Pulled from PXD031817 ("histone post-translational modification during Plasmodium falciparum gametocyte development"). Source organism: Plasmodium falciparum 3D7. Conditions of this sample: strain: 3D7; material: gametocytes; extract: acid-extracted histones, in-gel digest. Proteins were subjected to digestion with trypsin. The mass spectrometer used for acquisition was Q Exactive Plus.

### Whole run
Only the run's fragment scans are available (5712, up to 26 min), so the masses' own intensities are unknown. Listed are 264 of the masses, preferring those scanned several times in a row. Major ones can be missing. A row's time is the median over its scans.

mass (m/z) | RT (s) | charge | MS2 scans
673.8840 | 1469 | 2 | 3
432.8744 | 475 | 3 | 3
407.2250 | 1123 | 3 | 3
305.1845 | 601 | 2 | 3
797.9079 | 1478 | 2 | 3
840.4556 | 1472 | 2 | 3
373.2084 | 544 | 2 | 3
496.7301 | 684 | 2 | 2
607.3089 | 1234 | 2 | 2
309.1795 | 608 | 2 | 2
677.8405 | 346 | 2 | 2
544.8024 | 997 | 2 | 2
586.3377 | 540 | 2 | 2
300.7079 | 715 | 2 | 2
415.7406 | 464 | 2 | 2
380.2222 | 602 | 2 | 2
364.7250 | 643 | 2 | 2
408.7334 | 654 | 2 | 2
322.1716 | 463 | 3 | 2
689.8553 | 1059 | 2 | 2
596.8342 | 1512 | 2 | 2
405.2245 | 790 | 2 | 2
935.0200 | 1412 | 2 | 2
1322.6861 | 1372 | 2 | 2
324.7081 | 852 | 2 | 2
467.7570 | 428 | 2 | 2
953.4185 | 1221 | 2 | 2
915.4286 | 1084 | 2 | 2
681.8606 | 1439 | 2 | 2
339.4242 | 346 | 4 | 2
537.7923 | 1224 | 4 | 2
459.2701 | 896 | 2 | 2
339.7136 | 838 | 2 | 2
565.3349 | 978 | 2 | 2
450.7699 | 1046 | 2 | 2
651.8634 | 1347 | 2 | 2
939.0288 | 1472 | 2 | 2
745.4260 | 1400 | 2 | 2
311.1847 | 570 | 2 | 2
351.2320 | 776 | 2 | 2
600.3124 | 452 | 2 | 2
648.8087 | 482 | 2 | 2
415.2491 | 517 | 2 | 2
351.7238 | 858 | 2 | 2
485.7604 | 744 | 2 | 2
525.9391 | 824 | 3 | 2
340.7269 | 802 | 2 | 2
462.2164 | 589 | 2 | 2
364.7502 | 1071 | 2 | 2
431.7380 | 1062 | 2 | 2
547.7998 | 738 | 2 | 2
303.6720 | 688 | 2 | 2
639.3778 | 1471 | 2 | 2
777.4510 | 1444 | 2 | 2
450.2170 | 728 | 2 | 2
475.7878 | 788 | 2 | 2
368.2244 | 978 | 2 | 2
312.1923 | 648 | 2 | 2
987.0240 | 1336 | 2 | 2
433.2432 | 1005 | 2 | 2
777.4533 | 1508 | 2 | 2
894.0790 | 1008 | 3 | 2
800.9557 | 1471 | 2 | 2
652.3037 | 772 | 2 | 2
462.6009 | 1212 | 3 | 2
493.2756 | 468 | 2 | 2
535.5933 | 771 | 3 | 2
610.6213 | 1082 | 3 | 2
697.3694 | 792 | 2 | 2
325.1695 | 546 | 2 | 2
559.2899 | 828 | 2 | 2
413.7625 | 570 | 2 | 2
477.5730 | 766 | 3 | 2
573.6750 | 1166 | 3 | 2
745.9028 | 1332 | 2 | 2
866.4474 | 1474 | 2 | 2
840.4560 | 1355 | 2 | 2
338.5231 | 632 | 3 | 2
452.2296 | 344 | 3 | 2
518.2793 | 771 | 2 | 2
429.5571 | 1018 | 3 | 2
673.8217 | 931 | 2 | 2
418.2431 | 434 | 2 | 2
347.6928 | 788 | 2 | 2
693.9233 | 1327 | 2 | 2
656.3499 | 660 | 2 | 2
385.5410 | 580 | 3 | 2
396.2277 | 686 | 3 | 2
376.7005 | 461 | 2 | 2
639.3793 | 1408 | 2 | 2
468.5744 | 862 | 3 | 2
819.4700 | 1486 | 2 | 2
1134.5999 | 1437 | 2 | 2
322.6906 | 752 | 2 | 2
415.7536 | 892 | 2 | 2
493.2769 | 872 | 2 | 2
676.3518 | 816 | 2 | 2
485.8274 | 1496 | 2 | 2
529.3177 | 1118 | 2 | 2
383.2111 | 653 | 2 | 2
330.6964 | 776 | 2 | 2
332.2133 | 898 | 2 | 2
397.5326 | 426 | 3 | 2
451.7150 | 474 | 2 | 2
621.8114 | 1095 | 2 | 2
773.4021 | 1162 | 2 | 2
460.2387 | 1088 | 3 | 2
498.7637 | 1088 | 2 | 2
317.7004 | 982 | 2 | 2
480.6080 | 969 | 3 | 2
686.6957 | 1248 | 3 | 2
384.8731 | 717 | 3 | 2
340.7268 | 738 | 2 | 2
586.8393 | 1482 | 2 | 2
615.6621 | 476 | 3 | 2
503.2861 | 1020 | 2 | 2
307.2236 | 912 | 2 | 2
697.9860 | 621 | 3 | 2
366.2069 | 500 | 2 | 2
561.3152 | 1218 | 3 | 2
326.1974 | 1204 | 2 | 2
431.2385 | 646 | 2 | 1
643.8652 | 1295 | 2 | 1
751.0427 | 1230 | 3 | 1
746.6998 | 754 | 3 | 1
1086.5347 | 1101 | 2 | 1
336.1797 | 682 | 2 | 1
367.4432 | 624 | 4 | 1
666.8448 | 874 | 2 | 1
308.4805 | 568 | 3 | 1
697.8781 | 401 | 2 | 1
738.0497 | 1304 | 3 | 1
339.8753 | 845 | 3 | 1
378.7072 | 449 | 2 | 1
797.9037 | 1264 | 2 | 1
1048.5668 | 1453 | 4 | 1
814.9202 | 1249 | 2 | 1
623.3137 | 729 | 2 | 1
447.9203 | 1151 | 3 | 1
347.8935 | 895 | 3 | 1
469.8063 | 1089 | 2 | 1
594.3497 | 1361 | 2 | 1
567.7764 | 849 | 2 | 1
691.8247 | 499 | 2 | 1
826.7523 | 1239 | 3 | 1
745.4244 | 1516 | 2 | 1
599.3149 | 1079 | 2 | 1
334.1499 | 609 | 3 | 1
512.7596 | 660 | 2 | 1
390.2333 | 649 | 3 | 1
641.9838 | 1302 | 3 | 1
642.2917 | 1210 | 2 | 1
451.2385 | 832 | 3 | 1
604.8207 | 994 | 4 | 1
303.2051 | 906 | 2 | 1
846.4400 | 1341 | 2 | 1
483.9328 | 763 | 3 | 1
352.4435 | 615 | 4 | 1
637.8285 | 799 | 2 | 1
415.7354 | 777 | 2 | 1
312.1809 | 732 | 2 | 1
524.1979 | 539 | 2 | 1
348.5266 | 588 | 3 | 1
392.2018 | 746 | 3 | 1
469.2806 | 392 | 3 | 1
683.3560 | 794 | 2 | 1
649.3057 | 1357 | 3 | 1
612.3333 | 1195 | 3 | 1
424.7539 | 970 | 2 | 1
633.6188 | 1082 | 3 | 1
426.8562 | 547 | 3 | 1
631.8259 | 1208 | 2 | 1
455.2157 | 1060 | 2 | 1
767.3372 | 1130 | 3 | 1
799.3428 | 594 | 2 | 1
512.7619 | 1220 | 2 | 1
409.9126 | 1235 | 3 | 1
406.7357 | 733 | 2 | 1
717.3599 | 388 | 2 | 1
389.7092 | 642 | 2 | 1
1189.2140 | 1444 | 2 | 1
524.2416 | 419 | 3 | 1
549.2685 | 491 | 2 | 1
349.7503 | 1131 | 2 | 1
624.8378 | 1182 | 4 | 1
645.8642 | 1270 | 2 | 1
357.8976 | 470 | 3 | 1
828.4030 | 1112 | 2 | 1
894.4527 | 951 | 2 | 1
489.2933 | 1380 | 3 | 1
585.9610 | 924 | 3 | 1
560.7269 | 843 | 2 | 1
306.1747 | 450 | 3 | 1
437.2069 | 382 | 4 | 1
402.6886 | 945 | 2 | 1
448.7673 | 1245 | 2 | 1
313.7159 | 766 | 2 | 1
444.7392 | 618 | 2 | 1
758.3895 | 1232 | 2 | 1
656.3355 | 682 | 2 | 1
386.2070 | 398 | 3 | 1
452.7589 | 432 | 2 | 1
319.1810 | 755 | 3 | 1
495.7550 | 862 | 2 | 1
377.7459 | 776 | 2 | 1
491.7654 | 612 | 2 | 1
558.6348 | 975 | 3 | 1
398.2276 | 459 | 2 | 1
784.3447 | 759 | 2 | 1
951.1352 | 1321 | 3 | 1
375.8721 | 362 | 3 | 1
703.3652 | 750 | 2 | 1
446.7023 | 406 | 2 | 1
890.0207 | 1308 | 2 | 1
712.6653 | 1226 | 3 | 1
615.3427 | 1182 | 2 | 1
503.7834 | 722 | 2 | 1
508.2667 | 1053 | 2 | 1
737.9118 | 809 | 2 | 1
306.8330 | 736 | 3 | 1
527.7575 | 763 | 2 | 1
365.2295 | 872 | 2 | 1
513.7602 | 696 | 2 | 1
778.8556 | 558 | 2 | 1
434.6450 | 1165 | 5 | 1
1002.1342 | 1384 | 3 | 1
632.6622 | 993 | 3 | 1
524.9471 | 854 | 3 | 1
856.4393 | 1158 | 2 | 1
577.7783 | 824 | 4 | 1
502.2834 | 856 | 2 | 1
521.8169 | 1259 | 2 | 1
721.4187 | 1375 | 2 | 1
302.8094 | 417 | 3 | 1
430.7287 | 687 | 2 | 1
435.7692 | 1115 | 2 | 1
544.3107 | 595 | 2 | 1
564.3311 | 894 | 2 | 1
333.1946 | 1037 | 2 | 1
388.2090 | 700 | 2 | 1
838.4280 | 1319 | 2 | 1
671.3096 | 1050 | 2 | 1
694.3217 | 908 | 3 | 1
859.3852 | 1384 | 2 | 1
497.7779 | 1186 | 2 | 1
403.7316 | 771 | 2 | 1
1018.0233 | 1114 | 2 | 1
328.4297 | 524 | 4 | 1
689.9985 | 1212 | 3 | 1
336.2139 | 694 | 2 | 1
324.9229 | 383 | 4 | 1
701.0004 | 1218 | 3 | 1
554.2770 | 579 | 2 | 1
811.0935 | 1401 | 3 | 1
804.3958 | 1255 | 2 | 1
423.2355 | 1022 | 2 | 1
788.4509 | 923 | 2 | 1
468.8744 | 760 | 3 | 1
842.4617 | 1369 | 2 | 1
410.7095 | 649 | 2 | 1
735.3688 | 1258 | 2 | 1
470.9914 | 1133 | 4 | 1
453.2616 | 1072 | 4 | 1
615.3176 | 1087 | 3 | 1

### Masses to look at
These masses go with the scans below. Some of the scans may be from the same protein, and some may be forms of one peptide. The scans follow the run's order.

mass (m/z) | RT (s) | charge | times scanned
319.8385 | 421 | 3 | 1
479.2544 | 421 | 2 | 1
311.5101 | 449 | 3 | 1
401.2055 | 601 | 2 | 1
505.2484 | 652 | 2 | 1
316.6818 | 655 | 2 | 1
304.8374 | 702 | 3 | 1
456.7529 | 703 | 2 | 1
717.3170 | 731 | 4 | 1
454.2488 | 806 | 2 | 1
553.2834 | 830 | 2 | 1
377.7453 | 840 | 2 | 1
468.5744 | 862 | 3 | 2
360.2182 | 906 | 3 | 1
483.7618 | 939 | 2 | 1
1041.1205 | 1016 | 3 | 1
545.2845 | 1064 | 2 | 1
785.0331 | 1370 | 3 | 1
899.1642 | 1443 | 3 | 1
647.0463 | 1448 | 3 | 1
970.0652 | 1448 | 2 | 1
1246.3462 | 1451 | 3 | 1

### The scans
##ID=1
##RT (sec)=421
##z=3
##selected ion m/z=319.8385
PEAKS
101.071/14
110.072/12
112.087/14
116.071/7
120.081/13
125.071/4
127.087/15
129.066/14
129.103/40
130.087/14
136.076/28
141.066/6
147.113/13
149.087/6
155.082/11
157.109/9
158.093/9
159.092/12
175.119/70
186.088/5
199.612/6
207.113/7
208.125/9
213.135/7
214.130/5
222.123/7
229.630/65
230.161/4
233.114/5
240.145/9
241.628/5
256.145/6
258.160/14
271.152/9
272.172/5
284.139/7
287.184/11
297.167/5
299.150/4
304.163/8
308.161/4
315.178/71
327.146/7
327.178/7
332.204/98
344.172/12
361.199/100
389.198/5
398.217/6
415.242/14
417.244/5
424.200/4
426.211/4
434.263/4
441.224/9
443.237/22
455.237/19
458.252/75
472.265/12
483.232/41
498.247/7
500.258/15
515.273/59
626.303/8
Best hit: RTGQGPWR
Confidence in the match: 99%
Ions assigned: 101.07 is immonium Q, 112.09 is immonium R-NH3, 127.09 is internal GP-CO, 149.09 is b3-H2O++, 155.08 is internal GP, 157.11 is y1-H2O+, 158.09 is b3++, 159.09 is immonium W, 175.12 is y1+, 186.09 is internal GQ, 222.12 is b4++, 229.63 is y3++, 230.16 is a2+, 240.15 is b2-H2O+, 241.63 is b5-H2O++, 256.15 is internal PW-CO, 284.14 is internal PW, 287.18 is a3+, 297.17 is b3-H2O+, 315.18 is b3+, 344.17 is y2-NH3+, 361.20 is y2+, 415.24 is a4+, 426.21 is b4-NH3+, 441.22 is y3-NH3+, 443.24 is b4+, 458.25 is y3+, 472.27 is a5+, 483.23 is b5-NH3+, 498.25 is y4-NH3+, 500.26 is b5+, 515.27 is y4+, 626.30 is y5-NH3+

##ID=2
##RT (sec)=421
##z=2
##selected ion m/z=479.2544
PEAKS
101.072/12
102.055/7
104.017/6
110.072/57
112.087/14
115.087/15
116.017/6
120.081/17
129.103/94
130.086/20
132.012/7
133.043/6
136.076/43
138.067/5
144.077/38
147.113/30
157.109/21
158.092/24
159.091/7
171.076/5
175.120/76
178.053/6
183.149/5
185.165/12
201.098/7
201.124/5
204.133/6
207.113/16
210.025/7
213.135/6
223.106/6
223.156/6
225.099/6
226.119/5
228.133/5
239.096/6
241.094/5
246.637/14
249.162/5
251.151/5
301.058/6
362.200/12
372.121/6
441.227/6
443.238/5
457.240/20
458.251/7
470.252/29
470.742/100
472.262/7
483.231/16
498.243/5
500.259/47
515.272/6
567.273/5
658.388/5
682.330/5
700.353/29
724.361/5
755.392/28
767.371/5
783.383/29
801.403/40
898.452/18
The same neutral mass as scan 1, in a different charge state and at about the same time. The peaks in common include that scan's b4+, b5+, y1+, y3+ and y4+.
Best hit: RTGQGPWR
Confidence in the match: 99%
Ions assigned: 101.07 is immonium Q, 112.09 is immonium R-NH3, 157.11 is y1-H2O+, 158.09 is y1-NH3+, 159.09 is immonium W, 175.12 is y1+, 441.23 is y3-NH3+, 443.24 is b4+, 458.25 is y3+, 470.25 is precursor-H2O++, 470.74 is precursor-NH3++, 472.26 is a5+, 483.23 is b5-NH3+, 498.24 is y4-NH3+, 500.26 is b5+, 515.27 is y4+, 700.35 is y6+, 755.39 is a7+, 783.38 is b7+, 801.40 is y7+

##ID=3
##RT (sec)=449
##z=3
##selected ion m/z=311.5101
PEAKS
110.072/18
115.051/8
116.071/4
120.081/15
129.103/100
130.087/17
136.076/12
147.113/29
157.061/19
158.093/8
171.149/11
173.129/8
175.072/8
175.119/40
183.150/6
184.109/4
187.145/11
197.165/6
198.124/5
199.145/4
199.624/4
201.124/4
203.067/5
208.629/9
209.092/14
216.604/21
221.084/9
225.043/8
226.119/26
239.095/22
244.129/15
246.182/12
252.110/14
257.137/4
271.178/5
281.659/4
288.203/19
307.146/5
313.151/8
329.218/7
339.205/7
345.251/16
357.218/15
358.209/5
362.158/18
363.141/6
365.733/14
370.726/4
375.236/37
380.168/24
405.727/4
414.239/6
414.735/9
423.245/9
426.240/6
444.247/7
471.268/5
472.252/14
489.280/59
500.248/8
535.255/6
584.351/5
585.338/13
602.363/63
Best hit: SDKINSLR
Confidence in the match: 99%
Ions assigned: 158.09 is y1-NH3+, 175.07 is a2+, 175.12 is y1+, 203.07 is b2+, 271.18 is y2-NH3+, 288.20 is y2+, 313.15 is b3-H2O+, 358.21 is y3-NH3+, 365.73 is y6++, 375.24 is y3+, 414.24 is y7-H2O++, 414.74 is y7-NH3++, 423.25 is y7++, 426.24 is b4-H2O+, 444.25 is b4+, 471.27 is y4-H2O+, 472.25 is y4-NH3+, 489.28 is y4+, 584.35 is y5-H2O+, 585.34 is y5-NH3+, 602.36 is y5+

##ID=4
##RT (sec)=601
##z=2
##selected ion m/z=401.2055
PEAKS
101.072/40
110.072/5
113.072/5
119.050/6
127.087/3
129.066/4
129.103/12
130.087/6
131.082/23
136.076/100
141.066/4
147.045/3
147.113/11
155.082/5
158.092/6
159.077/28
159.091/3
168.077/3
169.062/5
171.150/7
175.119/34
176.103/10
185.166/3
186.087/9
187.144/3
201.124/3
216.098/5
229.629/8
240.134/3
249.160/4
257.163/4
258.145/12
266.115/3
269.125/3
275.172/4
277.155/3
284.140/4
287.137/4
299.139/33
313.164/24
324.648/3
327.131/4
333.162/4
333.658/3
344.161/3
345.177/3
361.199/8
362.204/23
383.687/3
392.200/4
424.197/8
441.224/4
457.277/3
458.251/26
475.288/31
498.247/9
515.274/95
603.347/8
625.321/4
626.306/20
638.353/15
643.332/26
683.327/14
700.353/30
Compared with scan 1, this peptide measures about 156.10 Da lighter. Shared peaks include scan 1's y1+, y2+, y3+ and y4+. Shifted by that mass: scan 1's b3+ to 159.08 (b2+ here), b4+ to 287.14 (b3+ here), b5+ to 344.16 (b4+ here).
Best hit: TGQGPWR
Confidence in the match: 99%
Ions assigned: 101.07 is immonium Q, 127.09 is internal GP-CO, 131.08 is a2+, 141.07 is b2-H2O+, 155.08 is internal GP, 158.09 is y1-NH3+, 159.08 is b2+, 159.09 is immonium W, 175.12 is y1+, 186.09 is internal GQ, 269.13 is b3-H2O+, 284.14 is internal PW, 287.14 is b3+, 327.13 is b4-NH3+, 344.16 is b4+, 361.20 is y2+, 392.20 is precursor-H2O++, 441.22 is y3-NH3+, 458.25 is y3+, 498.25 is y4-NH3+, 515.27 is y4+, 626.31 is y5-NH3+, 643.33 is y5+, 683.33 is y6-NH3+, 700.35 is y6+

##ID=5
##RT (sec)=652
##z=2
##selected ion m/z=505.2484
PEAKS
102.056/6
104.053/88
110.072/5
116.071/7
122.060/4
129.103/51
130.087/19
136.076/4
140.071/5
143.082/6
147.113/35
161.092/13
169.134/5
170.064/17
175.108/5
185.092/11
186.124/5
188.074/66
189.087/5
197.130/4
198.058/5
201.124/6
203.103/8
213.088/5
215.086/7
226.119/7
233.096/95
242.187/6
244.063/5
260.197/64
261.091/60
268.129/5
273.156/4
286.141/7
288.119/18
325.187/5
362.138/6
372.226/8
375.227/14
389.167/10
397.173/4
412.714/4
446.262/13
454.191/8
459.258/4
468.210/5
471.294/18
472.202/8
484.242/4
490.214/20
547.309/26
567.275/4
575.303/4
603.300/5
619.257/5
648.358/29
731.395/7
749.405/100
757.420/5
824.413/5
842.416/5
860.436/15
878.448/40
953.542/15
Best hit: METTTADIK
Confidence in the match: 99%
Ions assigned: 102.06 is immonium E, 104.05 is immonium M, 129.10 is y1-H2O+, 130.09 is y1-NH3+, 147.11 is y1+, 175.11 is internal TT-CO, 185.09 is internal TT-H2O, 203.10 is internal TT, 233.10 is a2+, 242.19 is y2-H2O+, 260.20 is y2+, 261.09 is b2+, 288.12 is internal TAD, 362.14 is b3+, 375.23 is y3+, 389.17 is internal TTAD, 446.26 is y4+, 547.31 is y5+, 648.36 is y6+, 731.40 is y7-H2O+, 749.41 is y7+, 860.44 is y8-H2O+, 878.45 is y8+

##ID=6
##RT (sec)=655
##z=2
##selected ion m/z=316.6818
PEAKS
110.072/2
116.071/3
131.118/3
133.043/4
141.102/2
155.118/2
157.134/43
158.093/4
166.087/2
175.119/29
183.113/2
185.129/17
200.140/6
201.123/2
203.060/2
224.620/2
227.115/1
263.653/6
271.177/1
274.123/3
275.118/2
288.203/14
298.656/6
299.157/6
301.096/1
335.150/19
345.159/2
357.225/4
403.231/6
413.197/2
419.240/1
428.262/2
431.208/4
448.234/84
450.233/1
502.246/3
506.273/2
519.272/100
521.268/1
Best hit: unassigned

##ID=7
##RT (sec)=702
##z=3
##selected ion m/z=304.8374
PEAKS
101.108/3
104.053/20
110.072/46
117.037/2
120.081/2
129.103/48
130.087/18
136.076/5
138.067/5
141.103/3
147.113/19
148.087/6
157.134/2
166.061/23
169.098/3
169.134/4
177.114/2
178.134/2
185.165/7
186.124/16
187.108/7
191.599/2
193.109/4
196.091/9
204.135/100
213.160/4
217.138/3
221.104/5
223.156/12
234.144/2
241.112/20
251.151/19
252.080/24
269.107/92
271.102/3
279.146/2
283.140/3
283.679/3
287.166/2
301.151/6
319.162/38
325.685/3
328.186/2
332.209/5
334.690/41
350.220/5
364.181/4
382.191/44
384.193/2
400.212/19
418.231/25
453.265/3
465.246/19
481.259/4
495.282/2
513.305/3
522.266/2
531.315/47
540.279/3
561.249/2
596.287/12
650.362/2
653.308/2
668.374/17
Best hit: IMHLVDGK
Confidence in the match: 99%
Ions assigned: 101.11 is immonium K, 104.05 is immonium M, 110.07 is immonium H, 129.10 is y1-H2O+, 130.09 is y1-NH3+, 147.11 is y1+, 185.17 is internal LV-CO, 186.12 is y2-H2O+, 187.11 is y2-NH3+, 191.60 is b3++, 204.14 is y2+, 213.16 is internal LV, 217.14 is a2+, 223.16 is internal HL-CO, 241.11 is internal MH-CO, 251.15 is internal HL, 269.11 is internal MH, 301.15 is y3-H2O+, 319.16 is y3+, 325.69 is y6-H2O++, 328.19 is internal LVD, 334.69 is y6++, 350.22 is internal HLV, 364.18 is b3-H2O+, 382.19 is b3+, 400.21 is y7++, 418.23 is y4+, 465.25 is internal HLVD, 481.26 is internal MHLV, 513.31 is y5-H2O+, 531.32 is y5+, 650.36 is y6-H2O+, 668.37 is y6+

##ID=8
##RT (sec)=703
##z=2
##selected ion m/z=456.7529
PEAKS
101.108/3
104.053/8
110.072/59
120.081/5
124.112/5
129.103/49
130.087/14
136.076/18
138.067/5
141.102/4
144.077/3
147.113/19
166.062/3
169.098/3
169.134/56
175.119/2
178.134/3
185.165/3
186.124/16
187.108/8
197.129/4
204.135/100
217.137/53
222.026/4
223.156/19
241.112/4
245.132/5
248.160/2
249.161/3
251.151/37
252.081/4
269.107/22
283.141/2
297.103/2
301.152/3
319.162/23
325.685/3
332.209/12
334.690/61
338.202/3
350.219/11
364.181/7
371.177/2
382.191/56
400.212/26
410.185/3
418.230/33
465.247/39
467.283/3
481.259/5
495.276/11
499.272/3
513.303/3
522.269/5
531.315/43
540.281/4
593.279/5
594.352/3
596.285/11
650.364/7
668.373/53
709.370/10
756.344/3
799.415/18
The same neutral mass as scan 7, in a different charge state and at about the same time. The peaks in common include that scan's y1+, y2+, y3+, y4+, y5+, y6+, y6++ and y7++.
Best hit: IMHLVDGK
Confidence in the match: 99%
Ions assigned: 101.11 is immonium K, 104.05 is immonium M, 110.07 is immonium H, 129.10 is y1-H2O+, 130.09 is y1-NH3+, 147.11 is y1+, 186.12 is y2-H2O+, 187.11 is y2-NH3+, 204.14 is y2+, 217.14 is a2+, 223.16 is internal HL-CO, 241.11 is internal MH-CO, 245.13 is b2+, 251.15 is internal HL, 269.11 is internal MH, 301.15 is y3-H2O+, 319.16 is y3+, 325.69 is y6-H2O++, 334.69 is y6++, 350.22 is internal HLV, 364.18 is b3-H2O+, 382.19 is b3+, 400.21 is y7++, 418.23 is y4+, 465.25 is internal HLVD, 467.28 is a4+, 481.26 is internal MHLV, 495.28 is b4+, 513.30 is y5-H2O+, 531.32 is y5+, 650.36 is y6-H2O+, 668.37 is y6+, 709.37 is b6+, 799.42 is y7+

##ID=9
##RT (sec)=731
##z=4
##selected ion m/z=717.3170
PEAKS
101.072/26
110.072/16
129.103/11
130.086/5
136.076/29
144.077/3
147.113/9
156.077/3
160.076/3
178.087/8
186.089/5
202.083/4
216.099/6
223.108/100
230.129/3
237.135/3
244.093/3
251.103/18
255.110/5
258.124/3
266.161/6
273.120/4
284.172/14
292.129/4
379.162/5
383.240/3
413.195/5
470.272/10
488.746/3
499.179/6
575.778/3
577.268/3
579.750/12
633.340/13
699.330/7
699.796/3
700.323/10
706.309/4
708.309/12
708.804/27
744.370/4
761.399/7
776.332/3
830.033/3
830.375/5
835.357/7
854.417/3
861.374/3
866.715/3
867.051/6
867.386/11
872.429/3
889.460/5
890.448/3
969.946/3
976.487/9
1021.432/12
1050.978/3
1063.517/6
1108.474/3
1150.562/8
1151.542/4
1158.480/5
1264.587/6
Best hit: SYQGSQDYDDKESVNSSSQQYSVHK
Confidence in the match: 99%
Ions assigned: 101.07 is immonium Q, 110.07 is immonium H, 129.10 is y1-H2O+, 130.09 is y1-NH3+, 136.08 is immonium Y, 147.11 is y1+, 186.09 is internal QG, 202.08 is internal NS, 216.10 is internal SQ, 223.11 is a2+, 237.14 is internal VH, 244.09 is internal QD, 251.10 is b2+, 255.11 is internal QGS-H2O, 266.16 is y2-H2O+, 273.12 is internal QGS, 284.17 is y2+, 292.13 is internal YQ, 379.16 is b3+, 383.24 is y3+, 470.27 is y4+, 488.75 is y8++, 575.78 is y10++, 633.34 is y5+, 744.37 is y6-NH3+, 761.40 is y6+, 830.03 is y22+++, 830.38 is y22+++ M+1, 854.42 is y15++, 872.43 is y7-NH3+, 889.46 is y7+, 976.49 is y8+, 1050.98 is y18++, 1063.52 is y9+, 1264.59 is y11+

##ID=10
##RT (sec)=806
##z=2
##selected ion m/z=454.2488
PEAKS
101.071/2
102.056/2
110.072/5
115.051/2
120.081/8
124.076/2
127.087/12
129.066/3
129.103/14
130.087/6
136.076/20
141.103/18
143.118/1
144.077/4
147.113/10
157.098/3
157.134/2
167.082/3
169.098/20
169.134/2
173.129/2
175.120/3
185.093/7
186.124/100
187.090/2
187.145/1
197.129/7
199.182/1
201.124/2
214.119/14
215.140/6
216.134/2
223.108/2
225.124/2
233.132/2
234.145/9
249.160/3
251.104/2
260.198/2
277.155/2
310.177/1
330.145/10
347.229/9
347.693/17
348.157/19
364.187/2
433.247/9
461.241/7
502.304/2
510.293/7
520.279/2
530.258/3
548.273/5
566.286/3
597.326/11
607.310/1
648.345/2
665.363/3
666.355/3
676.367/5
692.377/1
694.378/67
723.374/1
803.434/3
Best hit: NVPSYLSK
Confidence in the match: 99%
Ions assigned: 129.10 is y1-H2O+, 130.09 is y1-NH3+, 136.08 is immonium Y, 147.11 is y1+, 157.10 is internal PS-CO, 167.08 is internal PS-H2O, 169.13 is internal VP-CO, 173.13 is internal LS-CO, 185.09 is internal PS, 186.12 is a2+, 197.13 is internal VP, 201.12 is internal LS, 214.12 is b2+, 216.13 is y2-H2O+, 223.11 is internal SY-CO, 234.15 is y2+, 249.16 is internal YL-CO, 251.10 is internal SY, 277.16 is internal YL, 330.15 is internal PSY-H2O, 347.23 is y3+, 347.69 is y6++, 348.16 is internal PSY, 364.19 is internal SYL, 461.24 is internal PSYL, 510.29 is y4+, 548.27 is internal PSYLS, 597.33 is y5+, 676.37 is y6-H2O+, 694.38 is y6+

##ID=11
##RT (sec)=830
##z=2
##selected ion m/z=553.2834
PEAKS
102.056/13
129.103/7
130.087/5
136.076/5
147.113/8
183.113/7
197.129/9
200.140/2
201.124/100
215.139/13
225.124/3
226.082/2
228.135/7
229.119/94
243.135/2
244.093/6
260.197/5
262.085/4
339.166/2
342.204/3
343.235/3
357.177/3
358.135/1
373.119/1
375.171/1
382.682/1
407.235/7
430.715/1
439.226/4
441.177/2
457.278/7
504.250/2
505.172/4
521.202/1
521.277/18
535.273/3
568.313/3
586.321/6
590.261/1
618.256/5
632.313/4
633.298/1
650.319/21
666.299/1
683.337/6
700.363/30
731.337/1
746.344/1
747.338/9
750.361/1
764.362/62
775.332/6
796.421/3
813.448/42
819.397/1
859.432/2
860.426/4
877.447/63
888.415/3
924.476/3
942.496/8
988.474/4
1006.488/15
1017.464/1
Best hit: VEINENM[+15.9949]LK
Confidence in the match: 99%
Ions assigned: 102.06 is immonium E, 129.10 is y1-H2O+, 130.09 is y1-NH3+, 147.11 is y1+, 200.14 is internal IN-CO, 201.12 is a2+, 215.14 is internal EI-CO, 225.12 is internal EI-H2O, 226.08 is internal NE-H2O, 228.14 is internal IN, 229.12 is b2+, 243.14 is internal EI, 244.09 is internal NE, 260.20 is y2+, 262.09 is internal NM[+15.9949], 339.17 is internal EIN-H2O, 342.20 is b3+, 343.24 is y3-CH4SO+, 357.18 is internal EIN, 358.14 is internal NEN, 375.17 is internal NM[+15.9949]L, 382.68 is y6++, 407.24 is y3+, 430.72 is y7-NH3++, 439.23 is y7++, 457.28 is y4-CH4SO+, 504.25 is y4-NH3+, 505.17 is internal NENM[+15.9949], 521.28 is y4+, 586.32 is y5-CH4SO+, 632.31 is y5-H2O+, 633.30 is y5-NH3+, 650.32 is y5+, 700.36 is y6-CH4SO+, 746.34 is y6-H2O+, 747.34 is y6-NH3+, 764.36 is y6+, 813.45 is y7-CH4SO+, 859.43 is y7-H2O+, 860.43 is y7-NH3+, 877.45 is y7+, 942.50 is y8-CH4SO+, 988.47 is y8-H2O+, 1006.49 is y8+

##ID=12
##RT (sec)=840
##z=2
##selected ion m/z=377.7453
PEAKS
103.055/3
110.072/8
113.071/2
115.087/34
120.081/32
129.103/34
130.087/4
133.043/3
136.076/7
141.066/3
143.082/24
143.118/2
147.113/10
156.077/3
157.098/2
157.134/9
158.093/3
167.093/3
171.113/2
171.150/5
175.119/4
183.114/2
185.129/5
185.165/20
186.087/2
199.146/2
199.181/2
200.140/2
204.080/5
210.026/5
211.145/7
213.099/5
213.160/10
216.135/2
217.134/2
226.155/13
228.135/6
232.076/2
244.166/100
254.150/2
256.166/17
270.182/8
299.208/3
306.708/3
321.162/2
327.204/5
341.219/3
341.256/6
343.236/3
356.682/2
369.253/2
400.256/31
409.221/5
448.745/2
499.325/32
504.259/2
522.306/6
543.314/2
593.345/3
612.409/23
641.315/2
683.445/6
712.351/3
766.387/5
Best hit: AALVGVPK
Confidence in the match: 99%
Ions assigned: 115.09 is a2+, 129.10 is y1-H2O+, 130.09 is y1-NH3+, 143.08 is b2+, 147.11 is y1+, 157.10 is internal VG, 157.13 is internal AL-CO, 185.13 is internal AL, 185.17 is internal LV-CO, 213.16 is internal LV, 226.16 is y2-H2O+, 244.17 is y2+, 254.15 is internal GVP, 256.17 is b3+, 270.18 is internal LVG, 306.71 is y6++, 341.22 is internal ALVG, 343.24 is y3+, 369.25 is internal LVGV, 400.26 is y4+, 499.33 is y5+, 612.41 is y6+, 683.45 is y7+

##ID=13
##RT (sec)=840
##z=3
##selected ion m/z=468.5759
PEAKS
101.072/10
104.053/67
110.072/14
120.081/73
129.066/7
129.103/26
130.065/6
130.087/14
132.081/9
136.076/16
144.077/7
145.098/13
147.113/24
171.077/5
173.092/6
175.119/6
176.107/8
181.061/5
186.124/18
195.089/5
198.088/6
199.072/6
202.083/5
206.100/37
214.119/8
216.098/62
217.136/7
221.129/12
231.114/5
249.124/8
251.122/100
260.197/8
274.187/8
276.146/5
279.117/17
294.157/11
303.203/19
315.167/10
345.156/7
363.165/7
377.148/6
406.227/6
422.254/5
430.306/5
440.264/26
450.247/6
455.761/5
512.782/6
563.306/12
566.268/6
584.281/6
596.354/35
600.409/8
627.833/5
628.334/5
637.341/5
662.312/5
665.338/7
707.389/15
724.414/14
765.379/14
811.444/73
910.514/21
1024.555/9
Best hit: MFTNVSQGVHGVK
Confidence in the match: 99%
Ions assigned: 101.07 is immonium Q, 104.05 is immonium M, 110.07 is immonium H, 120.08 is immonium F, 129.10 is y1-H2O+, 130.09 is y1-NH3+, 147.11 is y1+, 186.12 is internal NV-CO, 195.09 is internal HG, 198.09 is internal TN-H2O, 214.12 is internal NV, 216.10 is internal TN, 221.13 is internal FT-CO, 231.11 is internal FT-H2O, 249.12 is internal FT, 251.12 is a2+, 279.12 is b2+, 294.16 is internal GVH, 303.20 is y3+, 315.17 is internal TNV, 345.16 is internal FTN-H2O, 363.17 is internal FTN, 406.23 is y8++, 422.25 is y4-H2O+, 440.26 is y4+, 455.76 is y9++, 512.78 is y10++, 563.31 is y11++, 596.35 is y6+, 627.83 is y12-H2O++, 628.33 is y12-NH3++, 707.39 is y7-NH3+, 724.41 is y7+, 811.44 is y8+, 910.51 is y9+, 1024.56 is y10+

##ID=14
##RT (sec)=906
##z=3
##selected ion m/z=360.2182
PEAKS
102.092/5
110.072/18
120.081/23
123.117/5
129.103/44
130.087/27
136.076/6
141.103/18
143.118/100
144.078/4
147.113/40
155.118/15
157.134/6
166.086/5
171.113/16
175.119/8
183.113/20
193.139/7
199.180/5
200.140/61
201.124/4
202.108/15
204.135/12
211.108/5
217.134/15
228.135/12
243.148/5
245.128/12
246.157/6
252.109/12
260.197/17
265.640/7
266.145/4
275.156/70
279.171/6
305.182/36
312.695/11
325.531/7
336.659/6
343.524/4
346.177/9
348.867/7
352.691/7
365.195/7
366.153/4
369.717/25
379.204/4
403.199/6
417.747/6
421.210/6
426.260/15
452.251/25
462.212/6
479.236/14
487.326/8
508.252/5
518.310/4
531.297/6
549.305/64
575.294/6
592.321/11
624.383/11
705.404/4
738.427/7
Best hit: NILNHNILK
Confidence in the match: 99%
Ions assigned: 110.07 is immonium H, 129.10 is y1-H2O+, 130.09 is y1-NH3+, 147.11 is y1+, 200.14 is a2+, 211.11 is b2-NH3+, 228.14 is b2+, 260.20 is y2+, 312.70 is y5++, 365.20 is internal LNH, 366.15 is internal NHN, 369.72 is y6++, 417.75 is y7-NH3++, 426.26 is y7++, 479.24 is internal LNHN, 487.33 is y4+, 575.29 is b5-NH3+, 592.32 is b5+, 624.38 is y5+, 738.43 is y6+

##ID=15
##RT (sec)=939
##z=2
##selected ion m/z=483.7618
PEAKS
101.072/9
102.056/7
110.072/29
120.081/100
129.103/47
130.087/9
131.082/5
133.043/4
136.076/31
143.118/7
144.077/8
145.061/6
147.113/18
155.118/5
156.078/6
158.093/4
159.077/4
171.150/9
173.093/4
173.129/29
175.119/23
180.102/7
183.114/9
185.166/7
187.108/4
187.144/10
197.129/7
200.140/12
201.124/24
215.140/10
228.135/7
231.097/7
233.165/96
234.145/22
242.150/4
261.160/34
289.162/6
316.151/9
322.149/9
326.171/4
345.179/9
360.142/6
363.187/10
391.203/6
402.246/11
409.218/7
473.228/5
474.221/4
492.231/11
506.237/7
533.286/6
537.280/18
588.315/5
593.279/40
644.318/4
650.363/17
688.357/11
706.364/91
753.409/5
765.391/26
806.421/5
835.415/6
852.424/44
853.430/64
Best hit: IFLTEESK
Confidence in the match: 99%
Ions assigned: 102.06 is immonium E, 120.08 is immonium F, 129.10 is y1-H2O+, 130.09 is y1-NH3+, 147.11 is y1+, 187.14 is internal LT-CO, 197.13 is internal LT-H2O, 215.14 is internal LT, 231.10 is internal TE, 233.17 is a2+, 234.15 is y2+, 261.16 is b2+, 345.18 is y3-H2O+, 360.14 is internal TEE, 363.19 is y3+, 473.23 is internal LTEE, 474.22 is y4-H2O+, 492.23 is y4+, 593.28 is y5+, 688.36 is y6-H2O+, 706.36 is y6+, 835.42 is y7-H2O+, 853.43 is y7+

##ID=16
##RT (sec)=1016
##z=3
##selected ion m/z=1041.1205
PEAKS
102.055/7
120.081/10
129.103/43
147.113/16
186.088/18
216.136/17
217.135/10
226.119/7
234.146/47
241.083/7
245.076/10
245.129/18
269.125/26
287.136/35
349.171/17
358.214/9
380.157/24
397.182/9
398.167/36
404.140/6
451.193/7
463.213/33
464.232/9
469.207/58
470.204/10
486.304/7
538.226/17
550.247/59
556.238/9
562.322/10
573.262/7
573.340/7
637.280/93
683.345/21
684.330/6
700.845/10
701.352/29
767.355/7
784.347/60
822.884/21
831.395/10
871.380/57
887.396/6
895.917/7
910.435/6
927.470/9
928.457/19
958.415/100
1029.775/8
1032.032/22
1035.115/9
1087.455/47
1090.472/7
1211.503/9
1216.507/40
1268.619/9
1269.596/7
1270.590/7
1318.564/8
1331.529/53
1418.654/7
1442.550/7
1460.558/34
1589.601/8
Best hit: QGTQASKPFLSSADNEEDEESSFSSNDSK
Confidence in the match: 99%
Ions assigned: 102.06 is immonium E, 120.08 is immonium F, 129.10 is y1-H2O+, 147.11 is y1+, 186.09 is b2+, 216.14 is y2-H2O+, 217.14 is internal PF-CO, 234.15 is y2+, 245.08 is internal ED, 245.13 is internal PF, 269.13 is b3-H2O+, 287.14 is b3+, 349.17 is y3+, 358.21 is internal PFL, 397.18 is b4-H2O+, 398.17 is b4-NH3+, 404.14 is internal SSND, 463.21 is y4+, 464.23 is b9-H2O++, 469.21 is b5-NH3+, 550.25 is y5+, 556.24 is b6-NH3+, 573.26 is b6+, 637.28 is y6+, 683.35 is b7-H2O+, 684.33 is b7-NH3+, 700.85 is b14-H2O++, 701.35 is b7+, 784.35 is y7+, 822.88 is b16-NH3++, 831.40 is b16++, 871.38 is y8+, 887.40 is b17-NH3++, 895.92 is b17++, 927.47 is b9-H2O+, 928.46 is b9-NH3+, 958.42 is y9+, 1035.12 is precursor-H2O+++, 1087.46 is y10+, 1216.51 is y11+, 1318.56 is y24++, 1331.53 is y12+, 1442.55 is y13-H2O+, 1460.56 is y13+, 1589.60 is y14+

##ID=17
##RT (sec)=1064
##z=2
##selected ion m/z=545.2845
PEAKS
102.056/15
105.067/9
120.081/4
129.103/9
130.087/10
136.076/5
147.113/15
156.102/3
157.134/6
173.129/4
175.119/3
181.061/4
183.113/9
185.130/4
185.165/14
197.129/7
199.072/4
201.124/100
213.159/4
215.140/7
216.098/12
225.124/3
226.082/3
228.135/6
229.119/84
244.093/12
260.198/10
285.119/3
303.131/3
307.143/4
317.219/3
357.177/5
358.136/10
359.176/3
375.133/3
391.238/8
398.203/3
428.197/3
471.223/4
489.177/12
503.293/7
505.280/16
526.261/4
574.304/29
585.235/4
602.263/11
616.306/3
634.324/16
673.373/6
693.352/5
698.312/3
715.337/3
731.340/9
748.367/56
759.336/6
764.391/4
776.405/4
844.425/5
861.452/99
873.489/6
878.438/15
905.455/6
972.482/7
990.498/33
Compared with scan 11, this peptide measures about 16.00 Da lighter. Recurring here: scan 11's b2+, y1+ and y2+. Shifted by that mass: that scan's y3+ to 391.24, y4+ to 505.28, y5+ to 634.32, y6+ to 748.37, y7+ to 861.45.
Best hit: VEINENMLK
Confidence in the match: 99%
Ions assigned: 102.06 is immonium E, 129.10 is y1-H2O+, 130.09 is y1-NH3+, 147.11 is y1+, 201.12 is a2+, 216.10 is internal NE-CO, 226.08 is internal NE-H2O, 228.14 is internal IN, 229.12 is b2+, 244.09 is internal NE, 260.20 is y2+, 357.18 is internal EIN, 358.14 is internal NEN, 359.18 is internal NML, 375.13 is internal ENM, 391.24 is y3+, 471.22 is internal INEN, 489.18 is internal NENM, 505.28 is y4+, 634.32 is y5+, 731.34 is y6-NH3+, 748.37 is y6+, 844.43 is y7-NH3+, 861.45 is y7+, 972.48 is y8-H2O+, 990.50 is y8+

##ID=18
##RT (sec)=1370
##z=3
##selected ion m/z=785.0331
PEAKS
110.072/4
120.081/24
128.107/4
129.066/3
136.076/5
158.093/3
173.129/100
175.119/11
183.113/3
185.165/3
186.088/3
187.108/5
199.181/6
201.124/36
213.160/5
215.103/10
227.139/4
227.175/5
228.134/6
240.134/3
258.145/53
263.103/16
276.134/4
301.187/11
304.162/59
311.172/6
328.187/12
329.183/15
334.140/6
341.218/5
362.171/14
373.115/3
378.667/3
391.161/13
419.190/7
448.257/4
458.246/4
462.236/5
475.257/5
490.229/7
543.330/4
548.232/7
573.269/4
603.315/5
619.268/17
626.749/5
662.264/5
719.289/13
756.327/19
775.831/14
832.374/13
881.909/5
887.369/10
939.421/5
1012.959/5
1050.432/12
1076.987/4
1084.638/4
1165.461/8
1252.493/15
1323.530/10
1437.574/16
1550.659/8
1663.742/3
Best hit: SLGAFDVLLNASDYMHAEDER
Confidence in the match: 99%
Ions assigned: 110.07 is immonium H, 120.08 is immonium F, 129.07 is internal GA, 136.08 is immonium Y, 158.09 is y1-NH3+, 173.13 is a2+, 175.12 is y1+, 183.11 is b2-H2O+, 185.17 is internal VL-CO, 186.09 is internal NA, 187.11 is internal DV-CO, 199.18 is internal LL-CO, 201.12 is b2+, 213.16 is internal VL, 215.10 is internal DV, 227.18 is internal LL, 228.13 is internal LN, 240.13 is b3-H2O+, 258.15 is b3+, 263.10 is internal FD, 276.13 is internal GAF, 301.19 is a4+, 304.16 is y2+, 311.17 is b4-H2O+, 328.19 is internal DVL, 329.18 is b4+, 334.14 is internal AFD, 341.22 is internal LLN, 362.17 is internal FDV, 378.67 is y6++, 391.16 is internal GAFD, 419.19 is y3+, 475.26 is internal FDVL, 548.23 is y4+, 573.27 is b6-H2O+, 619.27 is y5+, 626.75 is y10++, 662.26 is y11++, 719.29 is y12++, 756.33 is y6+, 775.83 is y13++, 832.37 is y14++, 881.91 is y15++, 887.37 is y7+, 939.42 is y16++, 1012.96 is y17++, 1050.43 is y8+, 1076.99 is y19++, 1165.46 is y9+, 1252.49 is y10+, 1323.53 is y11+, 1437.57 is y12+, 1550.66 is y13+, 1663.74 is y14+

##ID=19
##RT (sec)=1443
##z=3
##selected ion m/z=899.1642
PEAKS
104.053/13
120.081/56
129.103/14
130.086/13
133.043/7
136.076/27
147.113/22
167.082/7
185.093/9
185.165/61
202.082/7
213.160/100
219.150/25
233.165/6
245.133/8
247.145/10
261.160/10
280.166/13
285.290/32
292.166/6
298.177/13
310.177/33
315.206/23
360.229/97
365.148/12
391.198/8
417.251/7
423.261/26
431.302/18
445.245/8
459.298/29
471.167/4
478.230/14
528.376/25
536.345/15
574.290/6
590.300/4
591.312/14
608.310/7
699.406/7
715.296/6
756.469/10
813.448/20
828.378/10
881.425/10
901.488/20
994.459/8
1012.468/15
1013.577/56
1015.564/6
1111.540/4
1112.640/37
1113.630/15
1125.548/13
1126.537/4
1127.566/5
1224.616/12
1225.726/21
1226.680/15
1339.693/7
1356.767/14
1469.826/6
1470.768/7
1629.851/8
Best hit: VLFVPSIFYC[+57.0215]LMLVLSNYLLYK
Confidence in the match: 99%
Ions assigned: 104.05 is immonium M, 120.08 is immonium F, 129.10 is y1-H2O+, 130.09 is y1-NH3+, 133.04 is immonium C(cam), 136.08 is immonium Y, 147.11 is y1+, 167.08 is internal PS-H2O, 185.09 is internal PS, 185.17 is a2+, 202.08 is internal SN, 213.16 is b2+, 219.15 is internal FV-CO, 233.17 is internal LF-CO, 245.13 is internal LM, 247.15 is internal FV, 261.16 is internal LF, 280.17 is internal PSI-H2O, 292.17 is y2-H2O+, 298.18 is internal PSI, 310.18 is y2+, 360.23 is b3+, 365.15 is internal SNY, 391.20 is internal NYL, 423.26 is y3+, 431.30 is a4+, 445.25 is internal PSIF, 459.30 is b4+, 471.17 is internal FYC[+57.0215], 478.23 is internal LSNY, 536.35 is y4+, 608.31 is internal PSIFY, 699.41 is y5+, 756.47 is b7+, 813.45 is y6+, 1013.58 is y8+, 1112.64 is y9+, 1225.73 is y10+, 1339.69 is b11+, 1356.77 is y11+, 1469.83 is y12+, 1470.77 is b12+, 1629.85 is y13+

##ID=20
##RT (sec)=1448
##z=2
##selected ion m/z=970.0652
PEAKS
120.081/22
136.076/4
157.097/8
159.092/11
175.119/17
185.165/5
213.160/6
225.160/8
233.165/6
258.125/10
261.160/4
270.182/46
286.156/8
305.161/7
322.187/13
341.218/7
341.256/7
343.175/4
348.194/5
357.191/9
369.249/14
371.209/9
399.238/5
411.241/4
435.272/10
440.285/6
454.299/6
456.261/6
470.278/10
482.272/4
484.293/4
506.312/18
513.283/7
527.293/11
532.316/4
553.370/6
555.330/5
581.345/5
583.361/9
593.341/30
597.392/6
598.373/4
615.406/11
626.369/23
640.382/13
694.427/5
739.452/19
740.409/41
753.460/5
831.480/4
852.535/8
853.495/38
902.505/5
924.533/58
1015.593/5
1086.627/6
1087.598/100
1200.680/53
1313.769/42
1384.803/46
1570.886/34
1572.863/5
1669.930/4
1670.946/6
Best hit: GVIVWALLYALFSAIFR
Confidence in the match: 99%
Ions assigned: 120.08 is immonium F, 136.08 is immonium Y, 157.10 is b2+, 159.09 is immonium W, 175.12 is y1+, 185.17 is internal VI-CO, 213.16 is internal VI, 233.17 is internal LF-CO, 258.13 is internal WA, 261.16 is internal LF, 270.18 is b3+, 286.16 is internal VW, 305.16 is y2-NH3+, 322.19 is y2+, 341.26 is a4+, 348.19 is internal LYA, 357.19 is internal VWA, 369.25 is b4+, 371.21 is internal WAL, 399.24 is internal IVW, 435.27 is y3+, 470.28 is internal IVWA, 484.29 is internal WALL, 506.31 is y4+, 555.33 is b5+, 593.34 is y5+, 598.37 is a6+, 626.37 is b6+, 739.45 is b7+, 740.41 is y6+, 852.54 is b8+, 853.50 is y7+, 924.53 is y8+, 1015.59 is b9+, 1086.63 is b10+, 1087.60 is y9+, 1200.68 is y10+, 1313.77 is y11+, 1384.80 is y12+, 1570.89 is y13+

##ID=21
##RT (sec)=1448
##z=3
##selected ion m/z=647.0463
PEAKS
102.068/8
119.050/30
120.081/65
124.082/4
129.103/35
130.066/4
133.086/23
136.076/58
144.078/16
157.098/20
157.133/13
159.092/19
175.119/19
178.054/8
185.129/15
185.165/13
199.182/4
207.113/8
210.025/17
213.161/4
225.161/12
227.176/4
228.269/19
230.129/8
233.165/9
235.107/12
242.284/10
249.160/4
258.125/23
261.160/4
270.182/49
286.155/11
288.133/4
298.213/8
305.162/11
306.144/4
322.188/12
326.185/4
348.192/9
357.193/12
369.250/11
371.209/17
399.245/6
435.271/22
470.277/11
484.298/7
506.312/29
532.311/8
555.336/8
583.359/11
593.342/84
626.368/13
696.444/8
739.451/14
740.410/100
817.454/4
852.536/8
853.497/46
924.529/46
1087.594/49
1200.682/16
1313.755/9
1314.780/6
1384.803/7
Same neutral mass as scan 20, at another charge and at about the same time. Shared peaks include that scan's y5+, y6+, y7+, y8+, y9+, y10+, y11+ and y12+.
Best hit: GVIVWALLYALFSAIFR
Confidence in the match: 99%
Ions assigned: 120.08 is immonium F, 129.10 is a2+, 136.08 is immonium Y, 157.10 is b2+, 157.13 is internal AL-CO, 159.09 is immonium W, 175.12 is y1+, 185.13 is internal AL, 185.17 is internal VI-CO, 199.18 is internal LL-CO, 207.11 is internal YA-CO, 213.16 is internal VI, 227.18 is internal LL, 230.13 is internal WA-CO, 233.17 is internal LF-CO, 235.11 is internal YA, 258.13 is internal WA, 261.16 is internal LF, 270.18 is b3+, 286.16 is internal VW, 288.13 is internal FSA-H2O, 298.21 is internal ALL, 305.16 is y2-NH3+, 306.14 is internal FSA, 322.19 is y2+, 348.19 is internal LYA, 357.19 is internal VWA, 369.25 is b4+, 371.21 is internal WAL, 435.27 is y3+, 470.28 is internal IVWA, 506.31 is y4+, 555.34 is b5+, 593.34 is y5+, 626.37 is b6+, 739.45 is b7+, 740.41 is y6+, 852.54 is b8+, 853.50 is y7+, 924.53 is y8+, 1087.59 is y9+, 1200.68 is y10+, 1313.76 is y11+, 1384.80 is y12+

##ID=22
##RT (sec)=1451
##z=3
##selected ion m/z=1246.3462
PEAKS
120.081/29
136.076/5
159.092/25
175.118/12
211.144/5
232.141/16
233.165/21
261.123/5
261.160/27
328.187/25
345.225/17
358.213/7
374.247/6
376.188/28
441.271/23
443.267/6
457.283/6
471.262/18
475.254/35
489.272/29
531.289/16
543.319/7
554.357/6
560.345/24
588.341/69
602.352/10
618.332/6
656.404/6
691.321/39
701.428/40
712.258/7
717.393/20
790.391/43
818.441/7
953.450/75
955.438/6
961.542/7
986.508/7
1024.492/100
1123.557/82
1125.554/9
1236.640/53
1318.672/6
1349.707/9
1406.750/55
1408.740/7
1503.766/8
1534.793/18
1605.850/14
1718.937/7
Best hit: LFLDVIPYPIFVTWWQLAQGLLVAYVC[+57.0215]GELGR
Confidence in the match: 90%
Ions assigned: 120.08 is immonium F, 136.08 is immonium Y, 159.09 is immonium W, 175.12 is y1+, 211.14 is internal IP, 232.14 is y2+, 233.17 is a2+, 261.12 is internal PY, 261.16 is b2+, 328.19 is internal LDV, 345.23 is y3+, 358.21 is internal PIF, 374.25 is b3+, 376.19 is internal FLD, 441.27 is internal LDVI, 457.28 is internal PIFV, 471.26 is b4-H2O+, 475.25 is internal FLDV, 489.27 is b4+, 531.29 is y5+, 560.35 is a5+, 588.34 is b5+, 618.33 is internal PYPIF, 691.32 is y6+, 701.43 is b6+, 790.39 is y7+, 953.45 is y8+, 961.54 is b8+, 1024.49 is y9+, 1123.56 is y10+, 1236.64 is y11+, 1406.75 is y13+, 1534.79 is y14+, 1605.85 is y15+, 1718.94 is y16+

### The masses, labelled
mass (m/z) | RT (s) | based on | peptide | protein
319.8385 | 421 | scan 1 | RTGQGPWR | Glideosome-associated protein 40, putative (Q8I3V1)
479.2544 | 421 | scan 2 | RTGQGPWR | Glideosome-associated protein 40, putative (Q8I3V1)
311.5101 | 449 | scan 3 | SDKINSLR | Uncharacterized protein (Q8IEC6)
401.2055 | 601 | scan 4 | TGQGPWR | Glideosome-associated protein 40, putative (Q8I3V1)
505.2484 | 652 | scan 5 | METTTADIK | 40S ribosomal protein S5, putative (Q8IBN5)
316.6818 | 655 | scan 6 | not assigned | -
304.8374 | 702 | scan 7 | IMHLVDGK | Glideosome-associated protein 40, putative (Q8I3V1)
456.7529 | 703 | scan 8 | IMHLVDGK | Glideosome-associated protein 40, putative (Q8I3V1)
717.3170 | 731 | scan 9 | SYQGSQDYDDKESVNSSSQQYSVHK | Glideosome-associated protein 40, putative (Q8I3V1)
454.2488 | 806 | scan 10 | NVPSYLSK | Uncharacterized protein (Q8IEC6)
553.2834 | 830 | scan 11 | VEINENM[+15.9949]LK | Glideosome-associated protein 40, putative (Q8I3V1)
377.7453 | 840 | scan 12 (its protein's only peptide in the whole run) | AALVGVPK | Cytochrome c oxidase subunit ApiCOX14, putative (A0A5K1K8V5) (rests on one peptide)
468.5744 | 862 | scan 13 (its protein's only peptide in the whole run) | MFTNVSQGVHGVK | CDP-diacylglycerol--inositol 3-phosphatidyltransferase (C0H5B7) (rests on one peptide)
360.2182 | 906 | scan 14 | NILNHNILK | Uncharacterized protein (Q8IEC6)
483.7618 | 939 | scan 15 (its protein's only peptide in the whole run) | IFLTEESK | Coatomer subunit beta' (Q8I390) (rests on one peptide)
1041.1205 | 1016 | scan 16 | QGTQASKPFLSSADNEEDEESSFSSNDSK | Glideosome-associated protein 40, putative (Q8I3V1)
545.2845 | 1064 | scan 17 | VEINENMLK | Glideosome-associated protein 40, putative (Q8I3V1)
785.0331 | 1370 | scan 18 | SLGAFDVLLNASDYMHAEDER | Glideosome-associated protein 40, putative (Q8I3V1)
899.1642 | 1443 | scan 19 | VLFVPSIFYC[+57.0215]LMLVLSNYLLYK | Glideosome-associated protein 40, putative (Q8I3V1)
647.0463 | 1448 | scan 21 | GVIVWALLYALFSAIFR | Glideosome-associated protein 40, putative (Q8I3V1)
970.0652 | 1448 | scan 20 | GVIVWALLYALFSAIFR | Glideosome-associated protein 40, putative (Q8I3V1)
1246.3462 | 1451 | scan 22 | LFLDVIPYPIFVTWWQLAQGLLVAYVC[+57.0215]GELGR | Glideosome-associated protein 40, putative (Q8I3V1)

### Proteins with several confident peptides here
- Scans 1, 2, 4, 7, 8, 9, 11, 16, 17, 18, 19, 20, 21 and 22: 10 peptides of Glideosome-associated protein 40, putative (PF3D7_0515700, Q8I3V1). These scans cover residues 44-75, 86-116, 174-190, 197-204, 272-279, 315-335 and 349-402 of its 456 residues.
- Scans 3, 10 and 14: 3 peptides of Uncharacterized protein (PF3D7_1319000, Q8IEC6). These scans cover residues 83-90, 187-194 and 415-423 of its 960 residues.